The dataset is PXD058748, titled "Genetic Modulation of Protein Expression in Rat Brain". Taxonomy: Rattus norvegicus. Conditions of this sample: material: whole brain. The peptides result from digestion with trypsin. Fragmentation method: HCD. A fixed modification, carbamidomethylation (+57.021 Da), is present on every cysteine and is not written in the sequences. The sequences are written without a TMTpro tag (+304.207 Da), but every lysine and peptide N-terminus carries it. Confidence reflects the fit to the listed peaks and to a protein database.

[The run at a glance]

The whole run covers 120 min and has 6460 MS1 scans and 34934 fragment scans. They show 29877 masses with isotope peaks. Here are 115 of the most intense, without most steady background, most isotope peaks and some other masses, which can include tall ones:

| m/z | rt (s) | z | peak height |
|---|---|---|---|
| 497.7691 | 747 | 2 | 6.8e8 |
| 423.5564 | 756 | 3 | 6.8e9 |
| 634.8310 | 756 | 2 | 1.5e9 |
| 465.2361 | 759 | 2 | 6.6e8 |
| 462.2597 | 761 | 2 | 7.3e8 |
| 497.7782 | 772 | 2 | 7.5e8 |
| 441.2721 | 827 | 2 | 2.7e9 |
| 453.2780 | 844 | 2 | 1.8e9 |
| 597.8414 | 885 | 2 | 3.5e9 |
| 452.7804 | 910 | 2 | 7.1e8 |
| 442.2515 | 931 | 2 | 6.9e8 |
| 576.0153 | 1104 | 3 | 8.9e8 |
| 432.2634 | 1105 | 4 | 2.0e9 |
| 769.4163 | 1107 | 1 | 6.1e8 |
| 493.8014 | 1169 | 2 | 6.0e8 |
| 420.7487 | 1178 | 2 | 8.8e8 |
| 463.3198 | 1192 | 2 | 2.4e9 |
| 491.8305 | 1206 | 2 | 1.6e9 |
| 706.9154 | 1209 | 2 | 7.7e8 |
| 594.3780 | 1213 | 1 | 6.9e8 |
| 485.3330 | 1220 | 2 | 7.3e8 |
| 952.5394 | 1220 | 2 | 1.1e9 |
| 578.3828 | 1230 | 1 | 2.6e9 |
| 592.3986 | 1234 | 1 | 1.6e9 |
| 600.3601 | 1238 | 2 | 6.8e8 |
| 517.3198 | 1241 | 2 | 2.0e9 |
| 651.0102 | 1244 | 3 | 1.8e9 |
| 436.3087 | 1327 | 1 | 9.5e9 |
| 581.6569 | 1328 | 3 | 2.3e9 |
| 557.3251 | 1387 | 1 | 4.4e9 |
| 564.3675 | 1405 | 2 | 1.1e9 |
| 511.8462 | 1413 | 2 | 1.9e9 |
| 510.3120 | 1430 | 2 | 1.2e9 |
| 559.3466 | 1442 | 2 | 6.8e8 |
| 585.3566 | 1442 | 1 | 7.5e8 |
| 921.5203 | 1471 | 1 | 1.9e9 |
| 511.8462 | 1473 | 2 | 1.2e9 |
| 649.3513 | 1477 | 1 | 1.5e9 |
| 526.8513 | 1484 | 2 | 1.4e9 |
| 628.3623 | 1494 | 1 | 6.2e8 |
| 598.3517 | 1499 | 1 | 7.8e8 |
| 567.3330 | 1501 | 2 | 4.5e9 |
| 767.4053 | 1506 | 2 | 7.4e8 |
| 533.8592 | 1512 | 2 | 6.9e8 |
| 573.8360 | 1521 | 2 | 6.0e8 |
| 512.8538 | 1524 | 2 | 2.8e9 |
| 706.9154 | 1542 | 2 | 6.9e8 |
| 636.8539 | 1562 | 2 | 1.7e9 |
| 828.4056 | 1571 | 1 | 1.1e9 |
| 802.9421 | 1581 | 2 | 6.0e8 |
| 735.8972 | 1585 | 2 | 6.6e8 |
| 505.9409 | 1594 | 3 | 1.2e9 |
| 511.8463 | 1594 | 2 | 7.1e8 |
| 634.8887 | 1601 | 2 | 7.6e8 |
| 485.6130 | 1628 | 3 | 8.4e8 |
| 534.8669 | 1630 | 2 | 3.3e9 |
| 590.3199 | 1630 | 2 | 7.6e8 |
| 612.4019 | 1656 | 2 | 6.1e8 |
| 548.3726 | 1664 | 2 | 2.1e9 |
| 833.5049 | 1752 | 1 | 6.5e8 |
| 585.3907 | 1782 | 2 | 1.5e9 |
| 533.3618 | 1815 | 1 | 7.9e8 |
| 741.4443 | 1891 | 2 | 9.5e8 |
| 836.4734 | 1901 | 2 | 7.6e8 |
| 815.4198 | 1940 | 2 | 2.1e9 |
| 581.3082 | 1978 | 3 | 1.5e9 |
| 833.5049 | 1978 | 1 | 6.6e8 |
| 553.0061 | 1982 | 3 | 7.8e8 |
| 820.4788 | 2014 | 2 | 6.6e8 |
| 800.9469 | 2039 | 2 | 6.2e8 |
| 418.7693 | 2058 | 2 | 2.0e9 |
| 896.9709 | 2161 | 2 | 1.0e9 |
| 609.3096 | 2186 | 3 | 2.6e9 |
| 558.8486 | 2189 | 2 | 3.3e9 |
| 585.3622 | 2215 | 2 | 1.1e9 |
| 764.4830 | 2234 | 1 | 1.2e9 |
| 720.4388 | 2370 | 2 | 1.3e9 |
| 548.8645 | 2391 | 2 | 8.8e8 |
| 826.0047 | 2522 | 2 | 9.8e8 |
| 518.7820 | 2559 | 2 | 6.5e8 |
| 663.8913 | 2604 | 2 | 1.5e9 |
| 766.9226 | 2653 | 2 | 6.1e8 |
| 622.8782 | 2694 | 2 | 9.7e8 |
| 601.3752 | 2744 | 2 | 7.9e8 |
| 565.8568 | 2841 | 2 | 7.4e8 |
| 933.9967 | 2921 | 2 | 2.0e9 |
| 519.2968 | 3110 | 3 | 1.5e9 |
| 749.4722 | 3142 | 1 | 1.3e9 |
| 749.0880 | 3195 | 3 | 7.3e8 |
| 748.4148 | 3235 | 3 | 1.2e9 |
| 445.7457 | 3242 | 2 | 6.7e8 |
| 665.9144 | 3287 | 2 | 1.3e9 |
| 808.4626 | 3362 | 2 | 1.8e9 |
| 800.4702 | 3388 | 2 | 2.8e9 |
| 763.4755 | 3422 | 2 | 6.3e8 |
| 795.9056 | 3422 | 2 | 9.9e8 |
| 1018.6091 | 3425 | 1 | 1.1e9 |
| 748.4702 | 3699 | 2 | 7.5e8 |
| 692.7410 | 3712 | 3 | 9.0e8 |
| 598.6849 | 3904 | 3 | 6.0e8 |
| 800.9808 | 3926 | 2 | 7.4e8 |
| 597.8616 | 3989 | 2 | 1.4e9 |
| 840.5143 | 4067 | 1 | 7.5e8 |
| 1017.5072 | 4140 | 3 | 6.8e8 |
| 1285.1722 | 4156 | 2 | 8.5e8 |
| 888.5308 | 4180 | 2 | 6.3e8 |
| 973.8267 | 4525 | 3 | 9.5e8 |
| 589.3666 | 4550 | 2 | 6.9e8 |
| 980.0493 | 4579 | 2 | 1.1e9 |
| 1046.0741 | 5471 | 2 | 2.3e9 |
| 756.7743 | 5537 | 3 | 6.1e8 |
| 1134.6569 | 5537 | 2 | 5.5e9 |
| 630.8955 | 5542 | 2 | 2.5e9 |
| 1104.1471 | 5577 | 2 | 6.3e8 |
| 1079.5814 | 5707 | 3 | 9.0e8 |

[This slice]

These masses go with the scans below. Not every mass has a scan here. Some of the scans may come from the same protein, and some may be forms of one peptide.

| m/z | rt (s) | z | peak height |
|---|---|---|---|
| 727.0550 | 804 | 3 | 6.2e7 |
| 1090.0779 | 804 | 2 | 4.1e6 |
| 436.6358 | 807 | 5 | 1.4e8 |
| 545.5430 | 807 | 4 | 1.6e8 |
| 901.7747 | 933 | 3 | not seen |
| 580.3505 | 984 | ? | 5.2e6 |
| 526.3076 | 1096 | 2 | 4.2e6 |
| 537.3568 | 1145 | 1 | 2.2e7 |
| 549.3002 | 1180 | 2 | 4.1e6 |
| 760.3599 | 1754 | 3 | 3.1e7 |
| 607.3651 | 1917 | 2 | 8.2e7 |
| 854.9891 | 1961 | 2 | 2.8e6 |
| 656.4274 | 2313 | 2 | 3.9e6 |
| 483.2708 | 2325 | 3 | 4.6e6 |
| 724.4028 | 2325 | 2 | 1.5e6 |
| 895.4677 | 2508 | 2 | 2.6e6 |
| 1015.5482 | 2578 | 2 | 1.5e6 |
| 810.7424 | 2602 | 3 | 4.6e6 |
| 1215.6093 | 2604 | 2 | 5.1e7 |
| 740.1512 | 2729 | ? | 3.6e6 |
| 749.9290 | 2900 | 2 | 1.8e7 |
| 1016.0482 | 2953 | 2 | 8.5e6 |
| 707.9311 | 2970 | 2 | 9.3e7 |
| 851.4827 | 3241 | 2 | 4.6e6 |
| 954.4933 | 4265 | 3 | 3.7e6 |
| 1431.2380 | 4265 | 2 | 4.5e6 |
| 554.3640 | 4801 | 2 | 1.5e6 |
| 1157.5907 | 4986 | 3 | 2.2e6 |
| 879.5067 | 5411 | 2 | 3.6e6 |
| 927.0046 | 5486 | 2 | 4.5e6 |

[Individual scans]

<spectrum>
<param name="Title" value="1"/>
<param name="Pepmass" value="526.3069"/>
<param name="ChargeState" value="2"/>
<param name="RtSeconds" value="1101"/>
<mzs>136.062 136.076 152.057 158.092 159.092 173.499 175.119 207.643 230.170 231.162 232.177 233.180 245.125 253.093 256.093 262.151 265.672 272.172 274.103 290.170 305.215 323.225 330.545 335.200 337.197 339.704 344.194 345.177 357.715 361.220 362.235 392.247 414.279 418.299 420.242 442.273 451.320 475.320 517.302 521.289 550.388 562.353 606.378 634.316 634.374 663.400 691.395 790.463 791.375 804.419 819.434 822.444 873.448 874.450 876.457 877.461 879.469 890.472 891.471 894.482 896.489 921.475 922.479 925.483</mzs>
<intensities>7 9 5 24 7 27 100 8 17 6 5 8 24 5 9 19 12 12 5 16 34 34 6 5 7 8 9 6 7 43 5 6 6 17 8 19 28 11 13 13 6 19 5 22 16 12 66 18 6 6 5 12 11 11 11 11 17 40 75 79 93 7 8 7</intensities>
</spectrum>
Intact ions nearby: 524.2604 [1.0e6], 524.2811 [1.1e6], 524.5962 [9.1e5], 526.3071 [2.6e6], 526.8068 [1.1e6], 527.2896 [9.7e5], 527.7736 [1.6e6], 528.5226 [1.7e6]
Annotation: 158.092 [y1-NH3], 175.119 [y1], 245.125 [y2-NH3], 256.093 [GSE-H2O internal], 262.151 [y2], 274.103 [GSE internal], 305.215 [cleaved tag], 344.194 [y3-NH3], 361.220 [y3], 418.299 [b1], 475.320 [b2], 517.302 [p-H2O++], 562.353 [b3], 634.316 [y6], 663.400 [a4], 691.395 [b4], 790.463 [b5]
Interpretation: LGSEVSR (highly likely, 95%)

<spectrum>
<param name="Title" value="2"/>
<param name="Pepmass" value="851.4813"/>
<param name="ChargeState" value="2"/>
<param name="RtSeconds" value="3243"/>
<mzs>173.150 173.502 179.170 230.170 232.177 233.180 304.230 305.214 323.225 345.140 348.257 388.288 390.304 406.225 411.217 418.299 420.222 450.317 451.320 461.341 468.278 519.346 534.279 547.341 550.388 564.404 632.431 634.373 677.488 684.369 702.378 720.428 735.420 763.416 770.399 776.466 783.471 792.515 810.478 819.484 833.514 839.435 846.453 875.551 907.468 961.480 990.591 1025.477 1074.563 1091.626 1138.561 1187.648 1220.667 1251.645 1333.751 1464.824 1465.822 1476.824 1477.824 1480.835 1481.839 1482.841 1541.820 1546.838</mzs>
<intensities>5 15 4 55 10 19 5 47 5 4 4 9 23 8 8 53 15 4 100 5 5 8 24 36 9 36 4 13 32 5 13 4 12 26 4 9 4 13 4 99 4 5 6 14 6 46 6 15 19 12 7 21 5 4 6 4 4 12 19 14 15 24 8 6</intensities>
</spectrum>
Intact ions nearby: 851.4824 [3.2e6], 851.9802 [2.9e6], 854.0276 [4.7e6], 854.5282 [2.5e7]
Annotation: 305.214 [cleaved tag], 390.304 [a1], 418.299 [b1], 451.320 [y1], 519.346 [a2], 547.341 [b2], 564.404 [y2], 634.373 [b3], 677.488 [y3], 735.420 [a4], 763.416 [b4], 792.515 [y4], 819.484 [p-CH4SO++], 846.453 [b5-CH4SO], 875.551 [y5-CH4SO], 961.480 [b6-CH4SO], 1025.477 [b6], 1074.563 [b7-CH4SO], 1091.626 [y7-CH4SO], 1138.561 [b7], 1187.648 [b8-CH4SO], 1220.667 [y8-CH4SO], 1251.645 [b8]
Interpretation: LESEM[Oxidation]DILK (almost certain, 99%)

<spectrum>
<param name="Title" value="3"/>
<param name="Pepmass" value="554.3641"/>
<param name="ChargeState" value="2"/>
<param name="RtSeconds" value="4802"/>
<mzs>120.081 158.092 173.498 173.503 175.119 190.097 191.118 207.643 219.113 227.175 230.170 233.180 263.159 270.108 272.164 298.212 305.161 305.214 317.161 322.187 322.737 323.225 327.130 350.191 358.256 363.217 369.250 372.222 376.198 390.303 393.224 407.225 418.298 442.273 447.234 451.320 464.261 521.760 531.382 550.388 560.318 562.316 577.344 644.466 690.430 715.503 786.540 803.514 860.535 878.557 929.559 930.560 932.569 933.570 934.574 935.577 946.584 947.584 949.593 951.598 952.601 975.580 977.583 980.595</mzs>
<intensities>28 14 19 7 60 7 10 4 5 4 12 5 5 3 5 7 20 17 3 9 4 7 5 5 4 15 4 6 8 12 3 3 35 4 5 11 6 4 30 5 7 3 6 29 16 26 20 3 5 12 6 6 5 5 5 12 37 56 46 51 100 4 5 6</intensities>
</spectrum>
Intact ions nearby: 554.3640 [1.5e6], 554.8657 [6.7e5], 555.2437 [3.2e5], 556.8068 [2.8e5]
Annotation: 120.081 [Imm-F], 158.092 [y1-NH3], 175.119 [y1], 298.212 [ILA internal], 305.161 [y2-NH3], 305.214 [cleaved tag], 322.187 [y2], 369.250 [ILAA internal], 376.198 [y3-NH3], 390.303 [a1], 393.224 [y3], 418.298 [b1], 447.234 [y4-NH3], 464.261 [y4], 531.382 [b2], 560.318 [y5-NH3], 577.344 [y5], 644.466 [b3], 690.430 [y6], 715.503 [b4], 786.540 [b5]
Interpretation: IILAAFR (almost certain, 99%)

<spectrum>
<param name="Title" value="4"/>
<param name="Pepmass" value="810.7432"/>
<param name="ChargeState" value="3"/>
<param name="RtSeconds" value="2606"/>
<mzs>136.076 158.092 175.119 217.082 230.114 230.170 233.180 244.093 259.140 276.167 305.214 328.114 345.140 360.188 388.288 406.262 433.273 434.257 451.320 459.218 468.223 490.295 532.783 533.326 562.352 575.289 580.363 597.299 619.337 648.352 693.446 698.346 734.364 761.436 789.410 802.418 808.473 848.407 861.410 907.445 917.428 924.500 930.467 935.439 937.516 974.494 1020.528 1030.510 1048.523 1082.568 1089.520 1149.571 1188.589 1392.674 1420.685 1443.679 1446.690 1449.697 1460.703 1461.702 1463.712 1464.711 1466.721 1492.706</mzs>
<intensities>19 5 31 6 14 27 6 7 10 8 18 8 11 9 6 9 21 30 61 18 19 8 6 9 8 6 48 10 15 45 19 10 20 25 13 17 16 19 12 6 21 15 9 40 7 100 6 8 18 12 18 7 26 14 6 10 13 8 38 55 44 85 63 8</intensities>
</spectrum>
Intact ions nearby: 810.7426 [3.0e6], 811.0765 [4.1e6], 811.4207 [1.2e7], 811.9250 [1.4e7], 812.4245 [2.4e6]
Annotation: 305.214 [cleaved tag], 345.140 [TQD internal], 433.273 [b1], 451.320 [y1], 490.295 [b2], 562.352 [y2-H2O], 580.363 [y2], 619.337 [b3], 693.446 [y3], 734.364 [b4], 808.473 [y4], 848.407 [b5], 907.445 [a6], 917.428 [b6-H2O], 935.439 [b6], 937.516 [y5], 1020.528 [a7], 1030.510 [b7-H2O], 1048.523 [b7], 1149.571 [b8]
Interpretation: QGEDNSITQDTEDLEK (almost certain, 99%)
Probable second peptide in the scan: EVDLYTGYTTR (2+), giving 175.119 [y1], 276.167 [y2], 533.326 [b2], 597.299 [y5], 648.352 [b3], 698.346 [y6], 761.436 [b4], 861.410 [y7], 924.500 [b5], 974.494 [y8], 1082.568 [b7], 1089.520 [y9], 1188.589 [y10]

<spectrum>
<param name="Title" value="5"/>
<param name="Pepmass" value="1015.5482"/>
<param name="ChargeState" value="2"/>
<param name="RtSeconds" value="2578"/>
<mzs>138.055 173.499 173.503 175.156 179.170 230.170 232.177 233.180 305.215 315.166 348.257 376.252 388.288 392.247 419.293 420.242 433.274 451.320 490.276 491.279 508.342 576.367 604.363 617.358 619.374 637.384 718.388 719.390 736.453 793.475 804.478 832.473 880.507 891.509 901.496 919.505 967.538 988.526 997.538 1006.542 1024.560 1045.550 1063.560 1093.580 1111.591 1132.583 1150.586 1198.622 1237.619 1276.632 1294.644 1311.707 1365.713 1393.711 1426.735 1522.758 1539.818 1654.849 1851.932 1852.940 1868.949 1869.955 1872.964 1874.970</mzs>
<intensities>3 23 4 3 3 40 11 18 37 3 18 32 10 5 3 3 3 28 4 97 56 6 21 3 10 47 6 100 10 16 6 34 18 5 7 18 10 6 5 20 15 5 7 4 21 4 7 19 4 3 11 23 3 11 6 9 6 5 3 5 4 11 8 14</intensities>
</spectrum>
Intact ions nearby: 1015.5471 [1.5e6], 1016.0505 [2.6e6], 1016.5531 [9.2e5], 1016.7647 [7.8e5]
Annotation: 305.215 [cleaved tag], 348.257 [a1], 376.252 [b1], 451.320 [y1], 491.279 [b2], 508.342 [y2], 576.367 [a3], 604.363 [b3], 619.374 [y3-H2O], 637.384 [y3], 719.390 [b4], 736.453 [y4], 793.475 [y5], 804.478 [a5], 832.473 [b5], 880.507 [y6], 891.509 [a6], 901.496 [b6-H2O], 919.505 [b6], 967.538 [y7], 988.526 [b7-H2O], 1006.542 [b7], 1024.560 [y8], 1045.550 [b8-H2O], 1063.560 [b8], 1093.580 [y9-H2O], 1111.591 [y9], 1132.583 [b9-H2O], 1150.586 [b9], 1198.622 [y10], 1237.619 [b10], 1276.632 [b11-H2O], 1294.644 [b11], 1311.707 [y11], 1365.713 [a12], 1393.711 [b12], 1426.735 [y12], 1522.758 [b13], 1539.818 [y13], 1654.849 [y14]
Interpretation: ADIDLSSGSSGVEGK (almost certain, 99%)

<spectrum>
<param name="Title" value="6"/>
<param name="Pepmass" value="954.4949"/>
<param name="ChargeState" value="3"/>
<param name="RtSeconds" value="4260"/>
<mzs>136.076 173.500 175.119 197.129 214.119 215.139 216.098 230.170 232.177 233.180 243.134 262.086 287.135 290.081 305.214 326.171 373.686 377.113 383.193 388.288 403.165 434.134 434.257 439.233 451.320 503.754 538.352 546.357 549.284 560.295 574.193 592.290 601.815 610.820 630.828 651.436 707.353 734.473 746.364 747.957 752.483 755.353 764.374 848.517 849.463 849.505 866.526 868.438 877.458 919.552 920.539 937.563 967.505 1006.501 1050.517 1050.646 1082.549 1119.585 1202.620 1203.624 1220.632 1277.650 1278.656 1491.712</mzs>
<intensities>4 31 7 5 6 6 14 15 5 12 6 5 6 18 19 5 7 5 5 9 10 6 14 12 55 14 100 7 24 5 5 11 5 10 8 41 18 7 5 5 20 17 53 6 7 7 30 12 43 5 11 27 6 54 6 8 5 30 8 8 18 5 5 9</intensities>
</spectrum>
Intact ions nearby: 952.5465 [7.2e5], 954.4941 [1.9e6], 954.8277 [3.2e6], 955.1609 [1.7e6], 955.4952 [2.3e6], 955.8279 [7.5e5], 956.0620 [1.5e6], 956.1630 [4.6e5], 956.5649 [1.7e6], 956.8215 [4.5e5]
Annotation: 197.129 [LT-H2O internal], 215.139 [LT internal], 216.098 [NT internal], 243.134 [IE internal], 262.086 [CE-CO internal], 287.135 [ANT internal], 290.081 [CE internal], 305.214 [cleaved tag], 377.113 [SCE internal], 403.165 [CEI internal], 434.134 [GSCE internal], 434.257 [b1], 451.320 [y1], 538.352 [y2], 549.284 [b2], 651.436 [y3], 707.353 [b4], 734.473 [y4-H2O], 746.364 [b5-H2O], 752.483 [y4], 764.374 [b5], 848.517 [y5-H2O], 849.463 [a6], 849.505 [y5-NH3], 866.526 [y5], 877.458 [b6], 919.552 [y6-H2O], 920.539 [y6-NH3], 937.563 [y6], 1006.501 [b7], 1050.646 [y7], 1119.585 [b8], 1202.620 [b9-H2O], 1203.624 [b9-H2O M+1], 1220.632 [b9], 1277.650 [b10], 1278.656 [b10 M+1]
Interpretation: EDGTGIELTGTGSCEIANTLSK (almost certain, 99%)

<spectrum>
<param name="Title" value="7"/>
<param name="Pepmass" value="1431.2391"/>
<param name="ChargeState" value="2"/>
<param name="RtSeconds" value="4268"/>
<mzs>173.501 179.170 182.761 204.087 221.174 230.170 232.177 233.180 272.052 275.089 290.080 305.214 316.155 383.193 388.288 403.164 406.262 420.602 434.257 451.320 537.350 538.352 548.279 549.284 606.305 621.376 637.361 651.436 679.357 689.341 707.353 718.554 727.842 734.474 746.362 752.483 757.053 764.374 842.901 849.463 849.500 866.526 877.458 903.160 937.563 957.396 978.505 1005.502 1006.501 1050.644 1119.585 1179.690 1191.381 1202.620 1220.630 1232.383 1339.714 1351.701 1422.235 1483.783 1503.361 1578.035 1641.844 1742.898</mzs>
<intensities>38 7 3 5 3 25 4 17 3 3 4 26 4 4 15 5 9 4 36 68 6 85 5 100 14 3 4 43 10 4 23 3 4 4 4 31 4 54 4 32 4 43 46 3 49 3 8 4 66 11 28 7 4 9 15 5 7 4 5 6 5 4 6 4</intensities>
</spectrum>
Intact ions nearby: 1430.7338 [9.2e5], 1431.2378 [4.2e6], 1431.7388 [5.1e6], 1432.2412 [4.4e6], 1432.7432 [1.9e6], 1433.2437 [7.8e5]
The same neutral mass as scan 6, in a different charge state and at about the same time. Shared peaks include that scan's b9, y1, y2, y3, y4, y5, y6 and y7.
Annotation: 290.080 [CE internal], 305.214 [cleaved tag], 403.164 [CEI internal], 406.262 [a1], 434.257 [b1], 451.320 [y1], 538.352 [y2], 549.284 [b2], 606.305 [b3], 651.436 [y3], 679.357 [a4], 689.341 [b4-H2O], 707.353 [b4], 734.474 [y4-H2O], 746.362 [b5-H2O], 752.483 [y4], 764.374 [b5], 849.463 [a6], 849.500 [y5-NH3], 866.526 [y5], 877.458 [b6], 937.563 [y6], 978.505 [a7], 1006.501 [b7], 1050.644 [y7], 1119.585 [b8], 1179.690 [y8], 1202.620 [b9-H2O], 1220.630 [b9], 1339.714 [y9], 1422.235 [p-H2O++], 1483.783 [y11], 1641.844 [y13], 1742.898 [y14]
Interpretation: EDGTGIELTGTGSCEIANTLSK (almost certain, 99%)

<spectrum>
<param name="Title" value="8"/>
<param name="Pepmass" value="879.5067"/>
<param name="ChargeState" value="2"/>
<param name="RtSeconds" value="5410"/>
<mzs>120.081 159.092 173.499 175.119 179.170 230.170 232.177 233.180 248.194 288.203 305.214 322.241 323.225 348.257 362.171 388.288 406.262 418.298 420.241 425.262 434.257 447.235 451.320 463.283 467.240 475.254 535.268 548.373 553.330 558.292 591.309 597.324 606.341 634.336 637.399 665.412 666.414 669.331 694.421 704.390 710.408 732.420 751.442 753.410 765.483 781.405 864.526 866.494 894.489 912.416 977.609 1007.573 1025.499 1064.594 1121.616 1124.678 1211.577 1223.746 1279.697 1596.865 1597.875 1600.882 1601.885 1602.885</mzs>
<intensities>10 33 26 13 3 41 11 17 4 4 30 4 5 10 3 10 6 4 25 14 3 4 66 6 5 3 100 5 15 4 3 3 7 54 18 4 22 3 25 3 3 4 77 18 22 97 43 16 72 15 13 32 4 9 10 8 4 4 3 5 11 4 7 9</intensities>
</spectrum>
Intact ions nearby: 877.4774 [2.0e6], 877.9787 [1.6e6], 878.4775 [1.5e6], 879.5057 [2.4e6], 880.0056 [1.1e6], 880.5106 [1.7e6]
Annotation: 120.081 [Imm-F], 159.092 [Imm-W], 305.214 [cleaved tag], 362.171 [DVF internal], 420.241 [b1], 451.320 [y1], 475.254 [DVFI internal], 535.268 [b2], 606.341 [a3], 634.336 [b3], 637.399 [y2], 694.421 [y3], 751.442 [y4], 753.410 [a4], 781.405 [b4], 864.526 [y5], 866.494 [a5], 894.489 [b5], 977.609 [y6], 1007.573 [b6], 1064.594 [b7], 1121.616 [b8], 1124.678 [y7], 1223.746 [y8]
Interpretation: DDVFIIGGWK (almost certain, 99%)

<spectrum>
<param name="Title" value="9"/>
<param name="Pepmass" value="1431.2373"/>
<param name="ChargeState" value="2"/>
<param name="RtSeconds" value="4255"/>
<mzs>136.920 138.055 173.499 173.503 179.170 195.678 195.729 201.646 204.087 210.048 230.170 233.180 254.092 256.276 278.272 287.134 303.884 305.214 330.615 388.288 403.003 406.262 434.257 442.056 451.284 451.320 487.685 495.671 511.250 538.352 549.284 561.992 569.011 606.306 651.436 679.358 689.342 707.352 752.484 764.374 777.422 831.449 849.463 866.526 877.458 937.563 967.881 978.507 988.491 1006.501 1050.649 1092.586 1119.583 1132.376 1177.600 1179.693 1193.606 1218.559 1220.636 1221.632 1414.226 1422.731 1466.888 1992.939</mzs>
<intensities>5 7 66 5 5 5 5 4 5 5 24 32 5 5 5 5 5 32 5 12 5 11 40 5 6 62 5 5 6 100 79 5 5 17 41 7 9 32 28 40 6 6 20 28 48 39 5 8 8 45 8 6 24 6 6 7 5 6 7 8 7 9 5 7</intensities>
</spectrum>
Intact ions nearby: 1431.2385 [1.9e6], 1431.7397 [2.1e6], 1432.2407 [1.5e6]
Same neutral mass as scan 6, in a different charge state and at about the same time. Shared peaks include that scan's b9, y1, y2, y3, y4, y5, y6 and y7.
Annotation: 287.134 [ANT internal], 305.214 [cleaved tag], 406.262 [a1], 434.257 [b1], 451.320 [y1], 538.352 [y2], 549.284 [b2], 606.306 [b3], 651.436 [y3], 679.358 [a4], 689.342 [b4-H2O], 707.352 [b4], 752.484 [y4], 764.374 [b5], 849.463 [a6], 866.526 [y5], 877.458 [b6], 937.563 [y6], 978.507 [a7], 988.491 [b7-H2O], 1006.501 [b7], 1050.649 [y7], 1119.583 [b8], 1179.693 [y8], 1220.636 [b9], 1221.632 [b9 M+1], 1422.731 [p-NH3++]
Interpretation: EDGTGIELTGTGSCEIANTLSK (almost certain, 99%)

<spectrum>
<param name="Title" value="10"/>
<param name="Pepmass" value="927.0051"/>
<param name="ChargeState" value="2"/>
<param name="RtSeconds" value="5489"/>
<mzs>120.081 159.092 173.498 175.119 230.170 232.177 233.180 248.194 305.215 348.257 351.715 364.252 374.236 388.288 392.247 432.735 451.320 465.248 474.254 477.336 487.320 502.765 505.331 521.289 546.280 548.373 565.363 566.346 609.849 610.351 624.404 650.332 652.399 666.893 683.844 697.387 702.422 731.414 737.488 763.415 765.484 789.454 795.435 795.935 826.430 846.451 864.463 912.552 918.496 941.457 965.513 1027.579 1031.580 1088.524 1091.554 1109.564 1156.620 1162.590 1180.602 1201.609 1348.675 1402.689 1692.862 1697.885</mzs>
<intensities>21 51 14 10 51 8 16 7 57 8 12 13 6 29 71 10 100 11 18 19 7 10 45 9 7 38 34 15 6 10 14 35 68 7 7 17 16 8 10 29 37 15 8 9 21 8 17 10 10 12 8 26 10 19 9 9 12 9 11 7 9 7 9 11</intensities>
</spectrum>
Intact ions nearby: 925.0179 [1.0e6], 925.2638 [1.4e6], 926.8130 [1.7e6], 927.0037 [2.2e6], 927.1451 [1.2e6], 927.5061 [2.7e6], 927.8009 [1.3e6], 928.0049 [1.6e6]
Annotation: 120.081 [Imm-F], 305.215 [cleaved tag], 364.252 [a1], 392.247 [b1], 451.320 [y1], 477.336 [a2], 487.320 [b2-H2O], 505.331 [b2], 566.346 [y2], 624.404 [a3], 652.399 [b3], 697.387 [y3], 737.488 [a4], 765.484 [b4], 826.430 [y4], 912.552 [b5], 918.496 [p-NH3++], 941.457 [y5], 1027.579 [b6], 1088.524 [y6], 1156.620 [b7], 1201.609 [y7], 1348.675 [y8], 1402.689 [b9]
Interpretation: SIFIFDEMDK (about even, 50%) / SLFLFDEMDK (about even, 50%)
Probable second peptide in the scan: SEEITTGSAWFSFLESHNK (3+), giving 521.289 [b2], 565.363 [y2], 650.332 [b3], 702.422 [y3], 763.415 [b4], 789.454 [y4], 864.463 [b5], 965.513 [b6], 1031.580 [y6], 1109.564 [b8], 1180.602 [b9]

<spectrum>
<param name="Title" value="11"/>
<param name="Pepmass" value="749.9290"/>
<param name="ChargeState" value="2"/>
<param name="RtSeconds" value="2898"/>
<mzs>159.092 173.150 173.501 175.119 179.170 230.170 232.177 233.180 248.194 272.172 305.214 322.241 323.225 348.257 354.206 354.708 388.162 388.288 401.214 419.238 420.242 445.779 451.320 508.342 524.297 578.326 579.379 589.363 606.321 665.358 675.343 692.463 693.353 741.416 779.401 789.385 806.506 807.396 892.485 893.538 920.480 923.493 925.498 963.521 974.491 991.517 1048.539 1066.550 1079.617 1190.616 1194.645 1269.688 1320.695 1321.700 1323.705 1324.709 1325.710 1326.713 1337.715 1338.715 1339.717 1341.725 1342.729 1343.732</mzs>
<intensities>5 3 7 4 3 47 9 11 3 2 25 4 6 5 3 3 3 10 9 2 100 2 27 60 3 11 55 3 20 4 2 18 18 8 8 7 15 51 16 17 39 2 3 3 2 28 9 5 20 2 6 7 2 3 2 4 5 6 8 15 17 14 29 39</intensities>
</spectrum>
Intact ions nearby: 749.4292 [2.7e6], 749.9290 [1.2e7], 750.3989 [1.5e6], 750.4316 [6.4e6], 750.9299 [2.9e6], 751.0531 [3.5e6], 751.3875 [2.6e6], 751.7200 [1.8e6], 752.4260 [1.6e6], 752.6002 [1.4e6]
Annotation: 159.092 [Imm-W], 305.214 [cleaved tag], 388.162 [WSN internal], 420.242 [b1], 451.320 [y1], 508.342 [y2], 578.326 [a2], 579.379 [y3], 606.321 [b2], 665.358 [a3], 675.343 [b3-H2O], 692.463 [y4], 693.353 [b3], 741.416 [p-NH3++], 779.401 [a4], 789.385 [b4-H2O], 806.506 [y5], 807.396 [b4], 892.485 [a5], 893.538 [y6], 920.480 [b5], 963.521 [a6], 974.491 [b6-NH3], 991.517 [b6], 1048.539 [b7], 1079.617 [y7]
Interpretation: DWSNLAGK (almost certain, 99%)

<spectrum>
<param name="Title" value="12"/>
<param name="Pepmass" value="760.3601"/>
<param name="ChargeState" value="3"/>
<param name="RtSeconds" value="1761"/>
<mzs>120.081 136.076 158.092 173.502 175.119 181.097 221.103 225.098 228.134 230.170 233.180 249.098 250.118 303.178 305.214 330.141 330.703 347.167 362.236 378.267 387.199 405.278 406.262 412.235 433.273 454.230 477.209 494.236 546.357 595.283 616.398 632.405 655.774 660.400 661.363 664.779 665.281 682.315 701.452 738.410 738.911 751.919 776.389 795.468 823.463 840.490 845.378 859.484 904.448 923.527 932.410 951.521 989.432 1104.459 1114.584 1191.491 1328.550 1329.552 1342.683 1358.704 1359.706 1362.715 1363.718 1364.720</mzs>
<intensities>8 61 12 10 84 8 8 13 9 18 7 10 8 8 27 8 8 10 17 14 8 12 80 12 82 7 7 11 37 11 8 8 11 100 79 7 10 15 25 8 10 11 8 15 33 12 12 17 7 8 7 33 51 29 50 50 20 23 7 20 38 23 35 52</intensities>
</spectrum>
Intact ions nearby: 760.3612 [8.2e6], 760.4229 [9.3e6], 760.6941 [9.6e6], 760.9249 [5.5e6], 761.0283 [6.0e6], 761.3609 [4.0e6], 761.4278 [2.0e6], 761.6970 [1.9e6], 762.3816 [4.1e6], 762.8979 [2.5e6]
Annotation: 120.081 [Imm-F], 136.076 [Imm-Y], 158.092 [y1-NH3], 175.119 [y1], 225.098 [HS internal], 228.134 [LN internal], 305.214 [cleaved tag], 330.141 [y3-NH3], 347.167 [y3], 405.278 [a1], 433.273 [b1], 477.209 [y4-NH3], 494.236 [y4], 546.357 [b2], 595.283 [y5], 632.405 [a3], 655.774 [y12-H2O++], 660.400 [b3], 664.779 [y12++], 665.281 [y12++ M+1], 682.315 [y6], 795.468 [a4], 823.463 [b4], 845.378 [y7], 923.527 [a5], 932.410 [y8], 951.521 [b5], 989.432 [y9], 1104.459 [y10], 1191.491 [y11], 1328.550 [y12], 1329.552 [y12 M+1]
Interpretation: QLNYQHSDGSYSTFGDR (almost certain, 99%)
Probable second peptide in the scan: TPLQDSGITQR (2+), giving 303.178 [y2], 616.398 [b3], 661.363 [y6], 776.389 [y7], 859.484 [b5], 904.448 [y8], 1114.584 [y10]

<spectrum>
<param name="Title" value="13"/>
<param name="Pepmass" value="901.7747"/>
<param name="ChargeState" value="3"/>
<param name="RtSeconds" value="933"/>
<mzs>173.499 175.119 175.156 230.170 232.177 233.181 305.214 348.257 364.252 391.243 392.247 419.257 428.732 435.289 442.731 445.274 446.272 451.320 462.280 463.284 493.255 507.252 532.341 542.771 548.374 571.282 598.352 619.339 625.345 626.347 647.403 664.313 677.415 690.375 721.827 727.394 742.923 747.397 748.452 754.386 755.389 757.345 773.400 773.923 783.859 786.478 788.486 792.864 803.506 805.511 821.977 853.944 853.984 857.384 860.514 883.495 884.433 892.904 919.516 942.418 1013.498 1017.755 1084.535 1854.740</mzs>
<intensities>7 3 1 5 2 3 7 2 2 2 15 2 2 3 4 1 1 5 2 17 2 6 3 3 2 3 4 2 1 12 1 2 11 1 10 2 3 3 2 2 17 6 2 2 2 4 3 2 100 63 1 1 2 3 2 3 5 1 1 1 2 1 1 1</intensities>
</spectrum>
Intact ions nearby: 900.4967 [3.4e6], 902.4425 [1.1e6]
Annotation: 305.214 [cleaved tag], 442.731 [b6++], 451.320 [y1], 507.252 [b7++], 542.771 [b8++], 571.282 [b9++], 619.339 [b3], 664.313 [b11++], 677.415 [y3], 690.375 [b4], 721.827 [b12++], 747.397 [b5], 748.452 [y4], 757.345 [b13++], 783.859 [b14-H2O++], 792.864 [b14++], 857.384 [b15++], 892.904 [b16++], 919.516 [y6], 1013.498 [b7], 1084.535 [b8]
Interpretation: GQEAGHEAGGEDAAEANGAPEK (almost certain, 99%)

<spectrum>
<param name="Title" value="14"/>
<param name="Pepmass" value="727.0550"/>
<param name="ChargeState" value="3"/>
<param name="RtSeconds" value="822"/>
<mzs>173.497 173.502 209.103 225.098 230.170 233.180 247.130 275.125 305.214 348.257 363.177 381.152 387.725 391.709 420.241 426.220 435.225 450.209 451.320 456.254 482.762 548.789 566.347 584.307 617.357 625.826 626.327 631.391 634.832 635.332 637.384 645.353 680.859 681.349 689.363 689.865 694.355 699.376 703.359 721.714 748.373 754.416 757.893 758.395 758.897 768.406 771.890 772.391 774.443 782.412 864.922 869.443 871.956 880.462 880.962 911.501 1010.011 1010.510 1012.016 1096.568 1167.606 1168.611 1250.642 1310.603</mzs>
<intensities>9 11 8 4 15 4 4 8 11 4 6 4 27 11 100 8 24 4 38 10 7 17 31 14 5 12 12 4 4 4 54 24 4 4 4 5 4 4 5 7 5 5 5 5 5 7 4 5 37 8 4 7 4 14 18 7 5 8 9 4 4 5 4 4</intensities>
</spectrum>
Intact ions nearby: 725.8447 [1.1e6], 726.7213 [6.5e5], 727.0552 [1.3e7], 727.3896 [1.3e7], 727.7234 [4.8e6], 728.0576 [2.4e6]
Annotation: 209.103 [HA internal], 225.098 [HS internal], 247.130 [HH-CO internal], 275.125 [HH internal], 305.214 [cleaved tag], 363.177 [PQH internal], 387.725 [y4++], 391.709 [b4++], 420.241 [b1], 426.220 [b5-H2O++], 435.225 [b5++], 450.209 [PQHS internal], 451.320 [y1], 456.254 [y5++], 482.762 [b6-H2O++], 548.789 [b7++], 566.347 [y2], 584.307 [b8++], 617.357 [a3], 625.826 [b9-H2O++], 626.327 [b9-H2O++ M+1], 634.832 [b9++], 635.332 [b9++ M+1], 637.384 [y3], 645.353 [b3], 694.355 [b10-H2O++], 699.376 [y10++], 703.359 [b10++], 754.416 [a4], 758.897 [y11-H2O++], 771.890 [b11++], 772.391 [b11++ M+1], 774.443 [y4], 782.412 [b4], 864.922 [b13++], 869.443 [b5], 871.956 [y13-NH3++], 880.462 [y13++], 880.962 [y13++ M+1], 911.501 [y5], 1096.568 [b7], 1167.606 [b8], 1168.611 [b8 M+1], 1250.642 [b9-H2O]
Interpretation: DPQHSLNATHHADK (almost certain, 99%)

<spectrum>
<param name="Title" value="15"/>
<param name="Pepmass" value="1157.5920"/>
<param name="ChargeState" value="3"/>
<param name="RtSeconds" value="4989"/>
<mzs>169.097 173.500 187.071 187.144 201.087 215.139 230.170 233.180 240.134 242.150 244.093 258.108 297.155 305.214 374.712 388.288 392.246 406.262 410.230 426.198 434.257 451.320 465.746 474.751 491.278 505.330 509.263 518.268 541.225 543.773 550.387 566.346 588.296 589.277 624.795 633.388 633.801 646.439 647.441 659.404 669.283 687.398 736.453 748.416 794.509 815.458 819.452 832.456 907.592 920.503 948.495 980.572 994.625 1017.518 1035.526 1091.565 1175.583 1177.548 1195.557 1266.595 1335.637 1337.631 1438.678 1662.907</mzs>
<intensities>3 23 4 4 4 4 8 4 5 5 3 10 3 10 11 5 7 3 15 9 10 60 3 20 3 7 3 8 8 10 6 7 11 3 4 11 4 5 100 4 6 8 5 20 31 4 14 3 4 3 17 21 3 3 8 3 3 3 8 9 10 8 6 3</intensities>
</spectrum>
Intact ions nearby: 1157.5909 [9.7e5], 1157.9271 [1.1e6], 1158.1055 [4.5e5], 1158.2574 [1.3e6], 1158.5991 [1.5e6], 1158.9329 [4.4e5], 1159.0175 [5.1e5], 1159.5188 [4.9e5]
Annotation: 169.097 [PA internal], 187.071 [DA internal], 187.144 [TL-CO internal], 201.087 [AE internal], 215.139 [TL internal], 240.134 [PAA internal], 242.150 [LQ internal], 244.093 [QD internal], 258.108 [QE internal], 297.155 [PAAG internal], 305.214 [cleaved tag], 392.246 [b1], 426.198 [QEPA internal], 451.320 [y1], 505.330 [b2], 541.225 [PAAGED internal], 550.387 [y2], 633.388 [b3], 647.441 [y3], 748.416 [b4], 794.509 [y4], 819.452 [b5], 907.592 [y5], 920.503 [a6], 948.495 [b6], 994.625 [y6], 1017.518 [b7-H2O], 1035.526 [b7], 1177.548 [b8-H2O], 1195.557 [b8], 1266.595 [b9], 1337.631 [b10], 1438.678 [b11], 1662.907 [y13]
Interpretation: SLQDAESCAATLQEPAAGEDQSLFPVK (almost certain, 99%)

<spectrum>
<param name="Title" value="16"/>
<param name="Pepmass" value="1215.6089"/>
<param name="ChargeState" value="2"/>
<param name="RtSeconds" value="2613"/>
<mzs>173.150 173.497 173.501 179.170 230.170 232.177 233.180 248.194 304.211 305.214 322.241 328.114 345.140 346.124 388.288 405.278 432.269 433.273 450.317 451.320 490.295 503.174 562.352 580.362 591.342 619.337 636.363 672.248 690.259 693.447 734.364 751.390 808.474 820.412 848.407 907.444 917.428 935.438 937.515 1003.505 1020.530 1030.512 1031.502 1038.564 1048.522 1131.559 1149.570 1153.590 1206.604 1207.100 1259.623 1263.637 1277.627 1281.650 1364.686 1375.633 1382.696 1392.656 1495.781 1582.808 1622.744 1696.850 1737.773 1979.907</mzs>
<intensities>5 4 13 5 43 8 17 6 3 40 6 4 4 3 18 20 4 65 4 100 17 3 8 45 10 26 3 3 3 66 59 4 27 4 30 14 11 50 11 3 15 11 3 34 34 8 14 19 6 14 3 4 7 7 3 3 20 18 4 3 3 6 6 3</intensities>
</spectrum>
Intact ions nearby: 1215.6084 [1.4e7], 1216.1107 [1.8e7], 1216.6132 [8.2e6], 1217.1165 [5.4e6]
The same neutral mass as scan 4, in a different charge state and at about the same time. Shared peaks include that scan's b6, b7, b8, y1, y2, y3, y4 and y5.
Annotation: 305.214 [cleaved tag], 328.114 [DTE-H2O internal], 345.140 [TQD internal], 346.124 [DTE internal], 405.278 [a1], 433.273 [b1], 451.320 [y1], 490.295 [b2], 562.352 [y2-H2O], 580.362 [y2], 591.342 [a3], 619.337 [b3], 693.447 [y3], 734.364 [b4], 808.474 [y4], 820.412 [a5], 848.407 [b5], 907.444 [a6], 917.428 [b6-H2O], 935.438 [b6], 937.515 [y5], 1020.530 [a7], 1030.512 [b7-H2O], 1031.502 [b7-NH3], 1038.564 [y6], 1048.522 [b7], 1131.559 [b8-H2O], 1149.570 [b8], 1153.590 [y7], 1206.604 [p-H2O++], 1207.100 [p-NH3++], 1259.623 [b9-H2O], 1263.637 [y8-H2O], 1277.627 [b9], 1281.650 [y8], 1364.686 [y9-H2O], 1375.633 [b10-NH3], 1382.696 [y9], 1392.656 [b10], 1495.781 [y10], 1582.808 [y11], 1622.744 [b12], 1696.850 [y12], 1737.773 [b13], 1979.907 [b15]
Interpretation: QGEDNSITQDTEDLEK (almost certain, 99%)

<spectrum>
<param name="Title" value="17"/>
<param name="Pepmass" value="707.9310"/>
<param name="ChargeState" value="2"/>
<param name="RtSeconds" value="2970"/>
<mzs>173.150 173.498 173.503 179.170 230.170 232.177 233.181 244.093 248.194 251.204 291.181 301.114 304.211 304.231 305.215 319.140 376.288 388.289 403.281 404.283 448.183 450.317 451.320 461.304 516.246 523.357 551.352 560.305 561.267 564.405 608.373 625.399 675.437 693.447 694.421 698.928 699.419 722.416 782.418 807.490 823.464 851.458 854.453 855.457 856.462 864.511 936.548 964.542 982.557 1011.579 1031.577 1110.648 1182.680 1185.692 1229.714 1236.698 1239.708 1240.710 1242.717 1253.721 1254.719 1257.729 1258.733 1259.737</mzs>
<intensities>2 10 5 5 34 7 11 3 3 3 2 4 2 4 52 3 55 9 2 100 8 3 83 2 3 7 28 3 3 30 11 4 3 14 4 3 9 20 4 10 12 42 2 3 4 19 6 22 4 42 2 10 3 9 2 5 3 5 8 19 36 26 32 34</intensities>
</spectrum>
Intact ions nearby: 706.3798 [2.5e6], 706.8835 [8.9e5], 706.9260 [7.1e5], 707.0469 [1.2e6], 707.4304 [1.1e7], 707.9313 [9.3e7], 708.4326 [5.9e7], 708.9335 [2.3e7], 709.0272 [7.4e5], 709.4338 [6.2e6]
Annotation: 244.093 [NE internal], 301.114 [GNE internal], 305.215 [cleaved tag], 319.140 [FGN internal], 376.288 [a1], 404.283 [b1], 448.183 [FGNE internal], 451.320 [y1], 523.357 [a2], 551.352 [b2], 564.405 [y2], 608.373 [b3], 675.437 [y3-H2O], 693.447 [y3], 694.421 [a4], 698.928 [p-H2O++], 699.419 [p-NH3++], 722.416 [b4], 807.490 [y4], 823.464 [a5], 851.458 [b5], 864.511 [y5], 936.548 [a6], 964.542 [b6], 1011.579 [y6]
Interpretation: VFGNEIK (almost certain, 99%)

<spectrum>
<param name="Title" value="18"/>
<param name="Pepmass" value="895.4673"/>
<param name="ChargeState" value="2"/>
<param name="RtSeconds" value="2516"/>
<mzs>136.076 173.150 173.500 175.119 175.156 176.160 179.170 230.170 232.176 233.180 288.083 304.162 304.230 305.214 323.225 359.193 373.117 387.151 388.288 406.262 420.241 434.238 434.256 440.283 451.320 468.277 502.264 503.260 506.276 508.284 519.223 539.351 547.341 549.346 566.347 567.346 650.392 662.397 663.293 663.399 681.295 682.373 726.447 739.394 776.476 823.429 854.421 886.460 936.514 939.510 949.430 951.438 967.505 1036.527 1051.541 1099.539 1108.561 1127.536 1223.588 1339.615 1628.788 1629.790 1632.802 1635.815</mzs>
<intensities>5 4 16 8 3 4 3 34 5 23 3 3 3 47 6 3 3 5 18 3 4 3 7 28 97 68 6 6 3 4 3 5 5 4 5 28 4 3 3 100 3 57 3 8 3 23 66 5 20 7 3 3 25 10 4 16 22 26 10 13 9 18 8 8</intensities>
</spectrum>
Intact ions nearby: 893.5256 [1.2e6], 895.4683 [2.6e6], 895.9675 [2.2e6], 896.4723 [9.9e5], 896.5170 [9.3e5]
Annotation: 136.076 [Imm-Y], 288.083 [DGD internal], 305.214 [cleaved tag], 373.117 [CPD internal], 387.151 [VDGD internal], 440.283 [a1], 451.320 [y1], 468.277 [b1], 539.351 [a2], 566.347 [y2], 567.346 [b2], 663.399 [y3], 682.373 [b3], 739.394 [b4], 823.429 [y4], 854.421 [b5], 886.460 [p-H2O++], 936.514 [y5], 939.510 [a6], 967.505 [b6], 1051.541 [y6], 1099.539 [a7], 1108.561 [y7], 1127.536 [b7], 1223.588 [y8], 1339.615 [b9]
Interpretation: YVDGDLCPDK (almost certain, 99%)

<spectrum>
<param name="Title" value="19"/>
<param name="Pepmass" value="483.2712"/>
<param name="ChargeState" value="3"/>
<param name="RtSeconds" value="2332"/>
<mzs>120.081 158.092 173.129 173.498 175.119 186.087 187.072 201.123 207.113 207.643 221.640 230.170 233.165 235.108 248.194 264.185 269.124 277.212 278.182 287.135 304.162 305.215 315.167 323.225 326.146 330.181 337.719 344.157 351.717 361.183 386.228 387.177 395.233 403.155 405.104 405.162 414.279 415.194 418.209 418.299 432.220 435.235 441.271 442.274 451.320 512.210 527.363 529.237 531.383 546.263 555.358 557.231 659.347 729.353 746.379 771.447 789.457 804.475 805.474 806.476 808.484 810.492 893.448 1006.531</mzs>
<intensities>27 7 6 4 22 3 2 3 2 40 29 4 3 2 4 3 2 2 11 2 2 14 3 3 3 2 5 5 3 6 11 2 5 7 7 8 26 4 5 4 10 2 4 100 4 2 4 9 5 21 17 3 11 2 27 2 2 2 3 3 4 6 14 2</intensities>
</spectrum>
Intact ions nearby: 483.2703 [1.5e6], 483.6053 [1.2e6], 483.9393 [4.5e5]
Annotation: 120.081 [Imm-F], 158.092 [y1-NH3], 173.129 [SL-CO internal], 175.119 [y1], 186.087 [NA internal], 187.072 [GE internal], 201.123 [SL internal], 207.113 [FS-CO internal], 221.640 [b1++], 235.108 [FS internal], 278.182 [b2++], 287.135 [y2-NH3], 304.162 [y2], 305.215 [cleaved tag], 315.167 [SLN internal], 330.181 [y6++], 344.157 [y3-NH3], 351.717 [b3++], 361.183 [y3], 386.228 [b4-H2O++], 395.233 [b4++], 414.279 [a1], 415.194 [y4-NH3], 432.220 [y4], 442.274 [b1], 527.363 [a2], 529.237 [y5-NH3], 546.263 [y5], 555.358 [b2], 659.347 [y6], 729.353 [y7-NH3], 746.379 [y7], 771.447 [b4-H2O], 789.457 [b4], 893.448 [y8], 1006.531 [y9]
Interpretation: HLFSLNAGER (almost certain, 99%)

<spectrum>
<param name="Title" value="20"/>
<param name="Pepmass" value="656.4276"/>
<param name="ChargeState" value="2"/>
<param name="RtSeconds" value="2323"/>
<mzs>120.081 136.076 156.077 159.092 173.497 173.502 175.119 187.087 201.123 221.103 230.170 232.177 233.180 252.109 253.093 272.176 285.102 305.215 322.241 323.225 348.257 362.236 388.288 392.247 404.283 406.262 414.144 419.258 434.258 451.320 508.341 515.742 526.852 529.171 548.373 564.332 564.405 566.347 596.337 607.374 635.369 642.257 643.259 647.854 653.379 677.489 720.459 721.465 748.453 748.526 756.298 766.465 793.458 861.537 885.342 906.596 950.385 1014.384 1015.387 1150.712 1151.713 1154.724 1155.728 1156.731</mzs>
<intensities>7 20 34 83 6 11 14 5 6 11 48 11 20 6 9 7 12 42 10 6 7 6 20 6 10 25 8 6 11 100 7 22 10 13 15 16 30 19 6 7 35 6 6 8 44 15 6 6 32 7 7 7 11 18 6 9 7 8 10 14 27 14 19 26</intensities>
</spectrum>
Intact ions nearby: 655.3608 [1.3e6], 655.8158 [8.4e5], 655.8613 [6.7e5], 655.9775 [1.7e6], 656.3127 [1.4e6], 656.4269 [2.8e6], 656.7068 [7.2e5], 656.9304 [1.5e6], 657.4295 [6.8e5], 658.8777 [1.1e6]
Annotation: 305.215 [cleaved tag], 406.262 [b1], 451.320 [y1], 564.332 [b3], 564.405 [y2], 607.374 [a4], 635.369 [b4], 677.489 [y3], 720.459 [a5], 748.453 [b5], 748.526 [y4], 861.537 [b6], 906.596 [y6]
Interpretation: TGTAILK (highly likely, 95%)

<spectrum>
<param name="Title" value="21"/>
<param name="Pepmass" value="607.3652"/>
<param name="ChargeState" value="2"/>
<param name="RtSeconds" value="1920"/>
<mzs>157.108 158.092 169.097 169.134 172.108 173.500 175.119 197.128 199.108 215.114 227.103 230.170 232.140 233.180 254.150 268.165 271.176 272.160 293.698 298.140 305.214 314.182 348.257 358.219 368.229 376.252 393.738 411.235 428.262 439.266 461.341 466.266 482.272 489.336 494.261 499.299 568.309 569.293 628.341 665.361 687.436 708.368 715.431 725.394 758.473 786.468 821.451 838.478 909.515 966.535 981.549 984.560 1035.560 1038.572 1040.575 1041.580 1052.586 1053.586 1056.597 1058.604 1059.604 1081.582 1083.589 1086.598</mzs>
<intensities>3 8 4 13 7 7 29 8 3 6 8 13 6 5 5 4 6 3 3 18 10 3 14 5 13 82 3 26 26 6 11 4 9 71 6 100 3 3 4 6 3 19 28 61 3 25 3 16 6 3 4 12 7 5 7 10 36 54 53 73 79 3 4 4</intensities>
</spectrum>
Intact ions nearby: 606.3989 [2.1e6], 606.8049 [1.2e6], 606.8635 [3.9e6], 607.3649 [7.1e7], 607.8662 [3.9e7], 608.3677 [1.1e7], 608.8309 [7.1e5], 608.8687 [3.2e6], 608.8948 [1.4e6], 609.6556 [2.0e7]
Annotation: 157.108 [y1-H2O], 158.092 [y1-NH3], 169.097 [AP internal], 169.134 [PV-CO internal], 175.119 [y1], 197.128 [PV internal], 199.108 [PE-CO internal], 215.114 [y2-NH3], 227.103 [PE internal], 232.140 [y2], 254.150 [PVG internal], 268.165 [APV internal], 298.140 [PEA internal], 305.214 [cleaved tag], 314.182 [y3-NH3], 348.257 [a1], 376.252 [b1], 411.235 [y4-NH3], 428.262 [y4], 461.341 [a2], 482.272 [y5-NH3], 489.336 [b2], 494.261 [PEAPV internal], 499.299 [y5], 628.341 [y6], 687.436 [a4], 708.368 [y7-NH3], 715.431 [b4], 725.394 [y7], 758.473 [a5], 786.468 [b5], 821.451 [y8-NH3], 838.478 [y8]
Interpretation: AIPEAPVGR (almost certain, 99%)

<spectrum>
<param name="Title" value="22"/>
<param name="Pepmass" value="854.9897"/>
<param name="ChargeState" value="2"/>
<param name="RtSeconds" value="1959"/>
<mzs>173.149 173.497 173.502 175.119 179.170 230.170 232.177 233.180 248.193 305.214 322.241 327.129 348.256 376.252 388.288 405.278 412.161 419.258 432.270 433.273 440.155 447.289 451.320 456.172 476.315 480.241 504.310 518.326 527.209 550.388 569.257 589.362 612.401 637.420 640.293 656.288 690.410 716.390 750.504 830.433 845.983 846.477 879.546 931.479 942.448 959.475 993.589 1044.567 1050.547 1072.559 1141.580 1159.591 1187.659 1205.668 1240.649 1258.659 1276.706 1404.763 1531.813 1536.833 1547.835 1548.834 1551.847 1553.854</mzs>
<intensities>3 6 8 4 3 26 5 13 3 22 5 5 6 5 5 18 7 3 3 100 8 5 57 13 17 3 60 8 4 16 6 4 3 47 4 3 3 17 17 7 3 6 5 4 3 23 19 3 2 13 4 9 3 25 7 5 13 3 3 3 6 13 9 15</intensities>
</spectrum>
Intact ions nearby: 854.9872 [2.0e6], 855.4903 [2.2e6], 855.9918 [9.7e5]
Annotation: 305.214 [cleaved tag], 327.129 [PDN internal], 405.278 [a1], 433.273 [b1], 451.320 [y1], 456.172 [PDNE internal], 476.315 [a2], 504.310 [b2], 550.388 [y2], 569.257 [PDNEI internal], 637.420 [y3], 656.288 [PDNEIS internal], 716.390 [b4], 750.504 [y4], 830.433 [b5], 845.983 [p-H2O++], 846.477 [p-NH3++], 879.546 [y5], 931.479 [a6], 942.448 [b6-NH3], 959.475 [b6], 993.589 [y6], 1044.567 [a7], 1072.559 [b7], 1141.580 [b8-H2O], 1159.591 [b8], 1187.659 [y8-H2O], 1205.668 [y8], 1240.649 [b9-H2O], 1258.659 [b9], 1276.706 [y9]
Interpretation: QAPDNEISVK (almost certain, 99%)

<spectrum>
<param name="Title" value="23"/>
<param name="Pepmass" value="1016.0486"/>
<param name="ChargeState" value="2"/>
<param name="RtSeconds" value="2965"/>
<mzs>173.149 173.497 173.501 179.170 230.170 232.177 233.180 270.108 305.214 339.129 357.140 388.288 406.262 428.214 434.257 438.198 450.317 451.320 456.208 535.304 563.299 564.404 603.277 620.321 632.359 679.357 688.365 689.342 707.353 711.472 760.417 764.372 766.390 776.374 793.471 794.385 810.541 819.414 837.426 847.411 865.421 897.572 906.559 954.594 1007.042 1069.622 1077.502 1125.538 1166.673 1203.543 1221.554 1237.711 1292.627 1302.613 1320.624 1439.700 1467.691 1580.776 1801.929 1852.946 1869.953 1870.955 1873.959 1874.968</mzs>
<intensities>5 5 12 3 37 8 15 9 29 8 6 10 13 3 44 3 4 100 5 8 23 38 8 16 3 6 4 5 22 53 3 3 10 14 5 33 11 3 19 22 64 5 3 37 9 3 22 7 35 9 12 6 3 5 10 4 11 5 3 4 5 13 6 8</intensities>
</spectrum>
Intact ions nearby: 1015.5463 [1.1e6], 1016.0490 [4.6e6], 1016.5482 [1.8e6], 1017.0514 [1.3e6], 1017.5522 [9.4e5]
Annotation: 270.108 [PDG internal], 305.214 [cleaved tag], 357.140 [PDGS internal], 406.262 [a1], 434.257 [b1], 451.320 [y1], 456.208 [PDGSV internal], 563.299 [b2], 564.404 [y2], 603.277 [PDGSVF internal], 620.321 [b3], 679.357 [a4], 689.342 [b4-H2O], 707.353 [b4], 711.472 [y3], 766.390 [a5], 776.374 [b5-H2O], 794.385 [b5], 810.541 [y4], 837.426 [a6], 847.411 [b6-H2O], 865.421 [b6], 897.572 [y5], 954.594 [y6], 1007.042 [p-H2O++], 1069.622 [y7], 1077.502 [b8], 1166.673 [y8], 1203.543 [b10-H2O], 1221.554 [b10], 1237.711 [y9], 1292.627 [a11], 1302.613 [b11-H2O], 1320.624 [b11], 1439.700 [a12], 1467.691 [b12], 1580.776 [b13]
Interpretation: EEGSSAPDGSVFIK (almost certain, 99%)

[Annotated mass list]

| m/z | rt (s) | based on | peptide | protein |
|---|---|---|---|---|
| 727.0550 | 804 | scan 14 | DPQHSLNATHHADK | Slc4a4 (or a close relative) |
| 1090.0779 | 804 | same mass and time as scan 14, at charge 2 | DPQHSLNATHHADK | Slc4a4 (or a close relative) |
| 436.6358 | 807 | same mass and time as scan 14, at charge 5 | DPQHSLNATHHADK | Slc4a4 (or a close relative) |
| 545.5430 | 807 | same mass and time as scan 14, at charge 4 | DPQHSLNATHHADK | Slc4a4 (or a close relative) |
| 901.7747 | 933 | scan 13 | GQEAGHEAGGEDAAEANGAPEK | Lyar |
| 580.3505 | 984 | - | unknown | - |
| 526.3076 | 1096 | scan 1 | LGSEVSR | Relch |
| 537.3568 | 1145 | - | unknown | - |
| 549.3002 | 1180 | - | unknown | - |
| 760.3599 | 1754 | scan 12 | QLNYQHSDGSYSTFGDR | A1m |
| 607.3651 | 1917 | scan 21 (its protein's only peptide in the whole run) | AIPEAPVGR | Igsf8 (rests on one peptide) |
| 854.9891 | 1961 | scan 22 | QAPDNEISVK | Lyar |
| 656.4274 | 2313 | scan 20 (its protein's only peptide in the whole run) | TGTAILK | Zhx1 (rests on one peptide) |
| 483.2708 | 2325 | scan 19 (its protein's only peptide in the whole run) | HLFSLNAGER | Ahi1 (rests on one peptide) |
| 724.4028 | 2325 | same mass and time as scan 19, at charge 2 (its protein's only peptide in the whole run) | HLFSLNAGER | Ahi1 (rests on one peptide) |
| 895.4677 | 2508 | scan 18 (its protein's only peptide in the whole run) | YVDGDLCPDK | Igf2r (rests on one peptide) |
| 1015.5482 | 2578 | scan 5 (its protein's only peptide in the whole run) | ADIDLSSGSSGVEGK | Otud4 (rests on one peptide) |
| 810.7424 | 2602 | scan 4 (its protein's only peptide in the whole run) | QGEDNSITQDTEDLEK | Mtdh (rests on one peptide) |
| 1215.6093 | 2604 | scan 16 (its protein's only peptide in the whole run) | QGEDNSITQDTEDLEK | Mtdh (rests on one peptide) |
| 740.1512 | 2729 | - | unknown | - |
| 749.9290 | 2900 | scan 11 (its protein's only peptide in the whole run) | DWSNLAGK | Podxl2 (rests on one peptide) |
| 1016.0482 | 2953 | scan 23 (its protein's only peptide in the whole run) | EEGSSAPDGSVFIK | Ttc33 (rests on one peptide) |
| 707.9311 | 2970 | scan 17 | VFGNEIK | Ncl |
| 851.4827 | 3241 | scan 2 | LESEM[Oxidation]DILK | Relch |
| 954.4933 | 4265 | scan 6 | EDGTGIELTGTGSCEIANTLSK | A1m |
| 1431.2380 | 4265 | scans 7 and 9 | EDGTGIELTGTGSCEIANTLSK | A1m |
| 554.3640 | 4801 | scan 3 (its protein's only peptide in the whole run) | IILAAFR | Atp6v1h (rests on one peptide) |
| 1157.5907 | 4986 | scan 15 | SLQDAESCAATLQEPAAGEDQSLFPVK | Cracdl |
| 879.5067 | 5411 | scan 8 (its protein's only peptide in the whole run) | DDVFIIGGWK | Klhl11 (rests on one peptide) |
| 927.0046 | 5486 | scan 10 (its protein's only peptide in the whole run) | SIFIFDEMDK (I or L uncertain) | Tor1a (or a close relative) (rests on one peptide) |

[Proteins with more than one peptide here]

- Scans 1 and 2: 2 peptides of RAB11-binding protein RELCH (Relch, A0A8I5ZRA1). These scans cover residues 383-391 and 507-513 of its 1226 residues.
- Scans 6, 7, 9 and 12: 2 peptides of Alpha-1-macroglobulin (A1m, Q63041). These scans cover residues 327-348 and 1029-1045 of its 1500 residues.
- Scans 13 and 22: 2 peptides of Cell growth-regulating nucleolar protein (Lyar, Q6AYK5). These scans cover residues 221-242 and 328-337 of its 386 residues.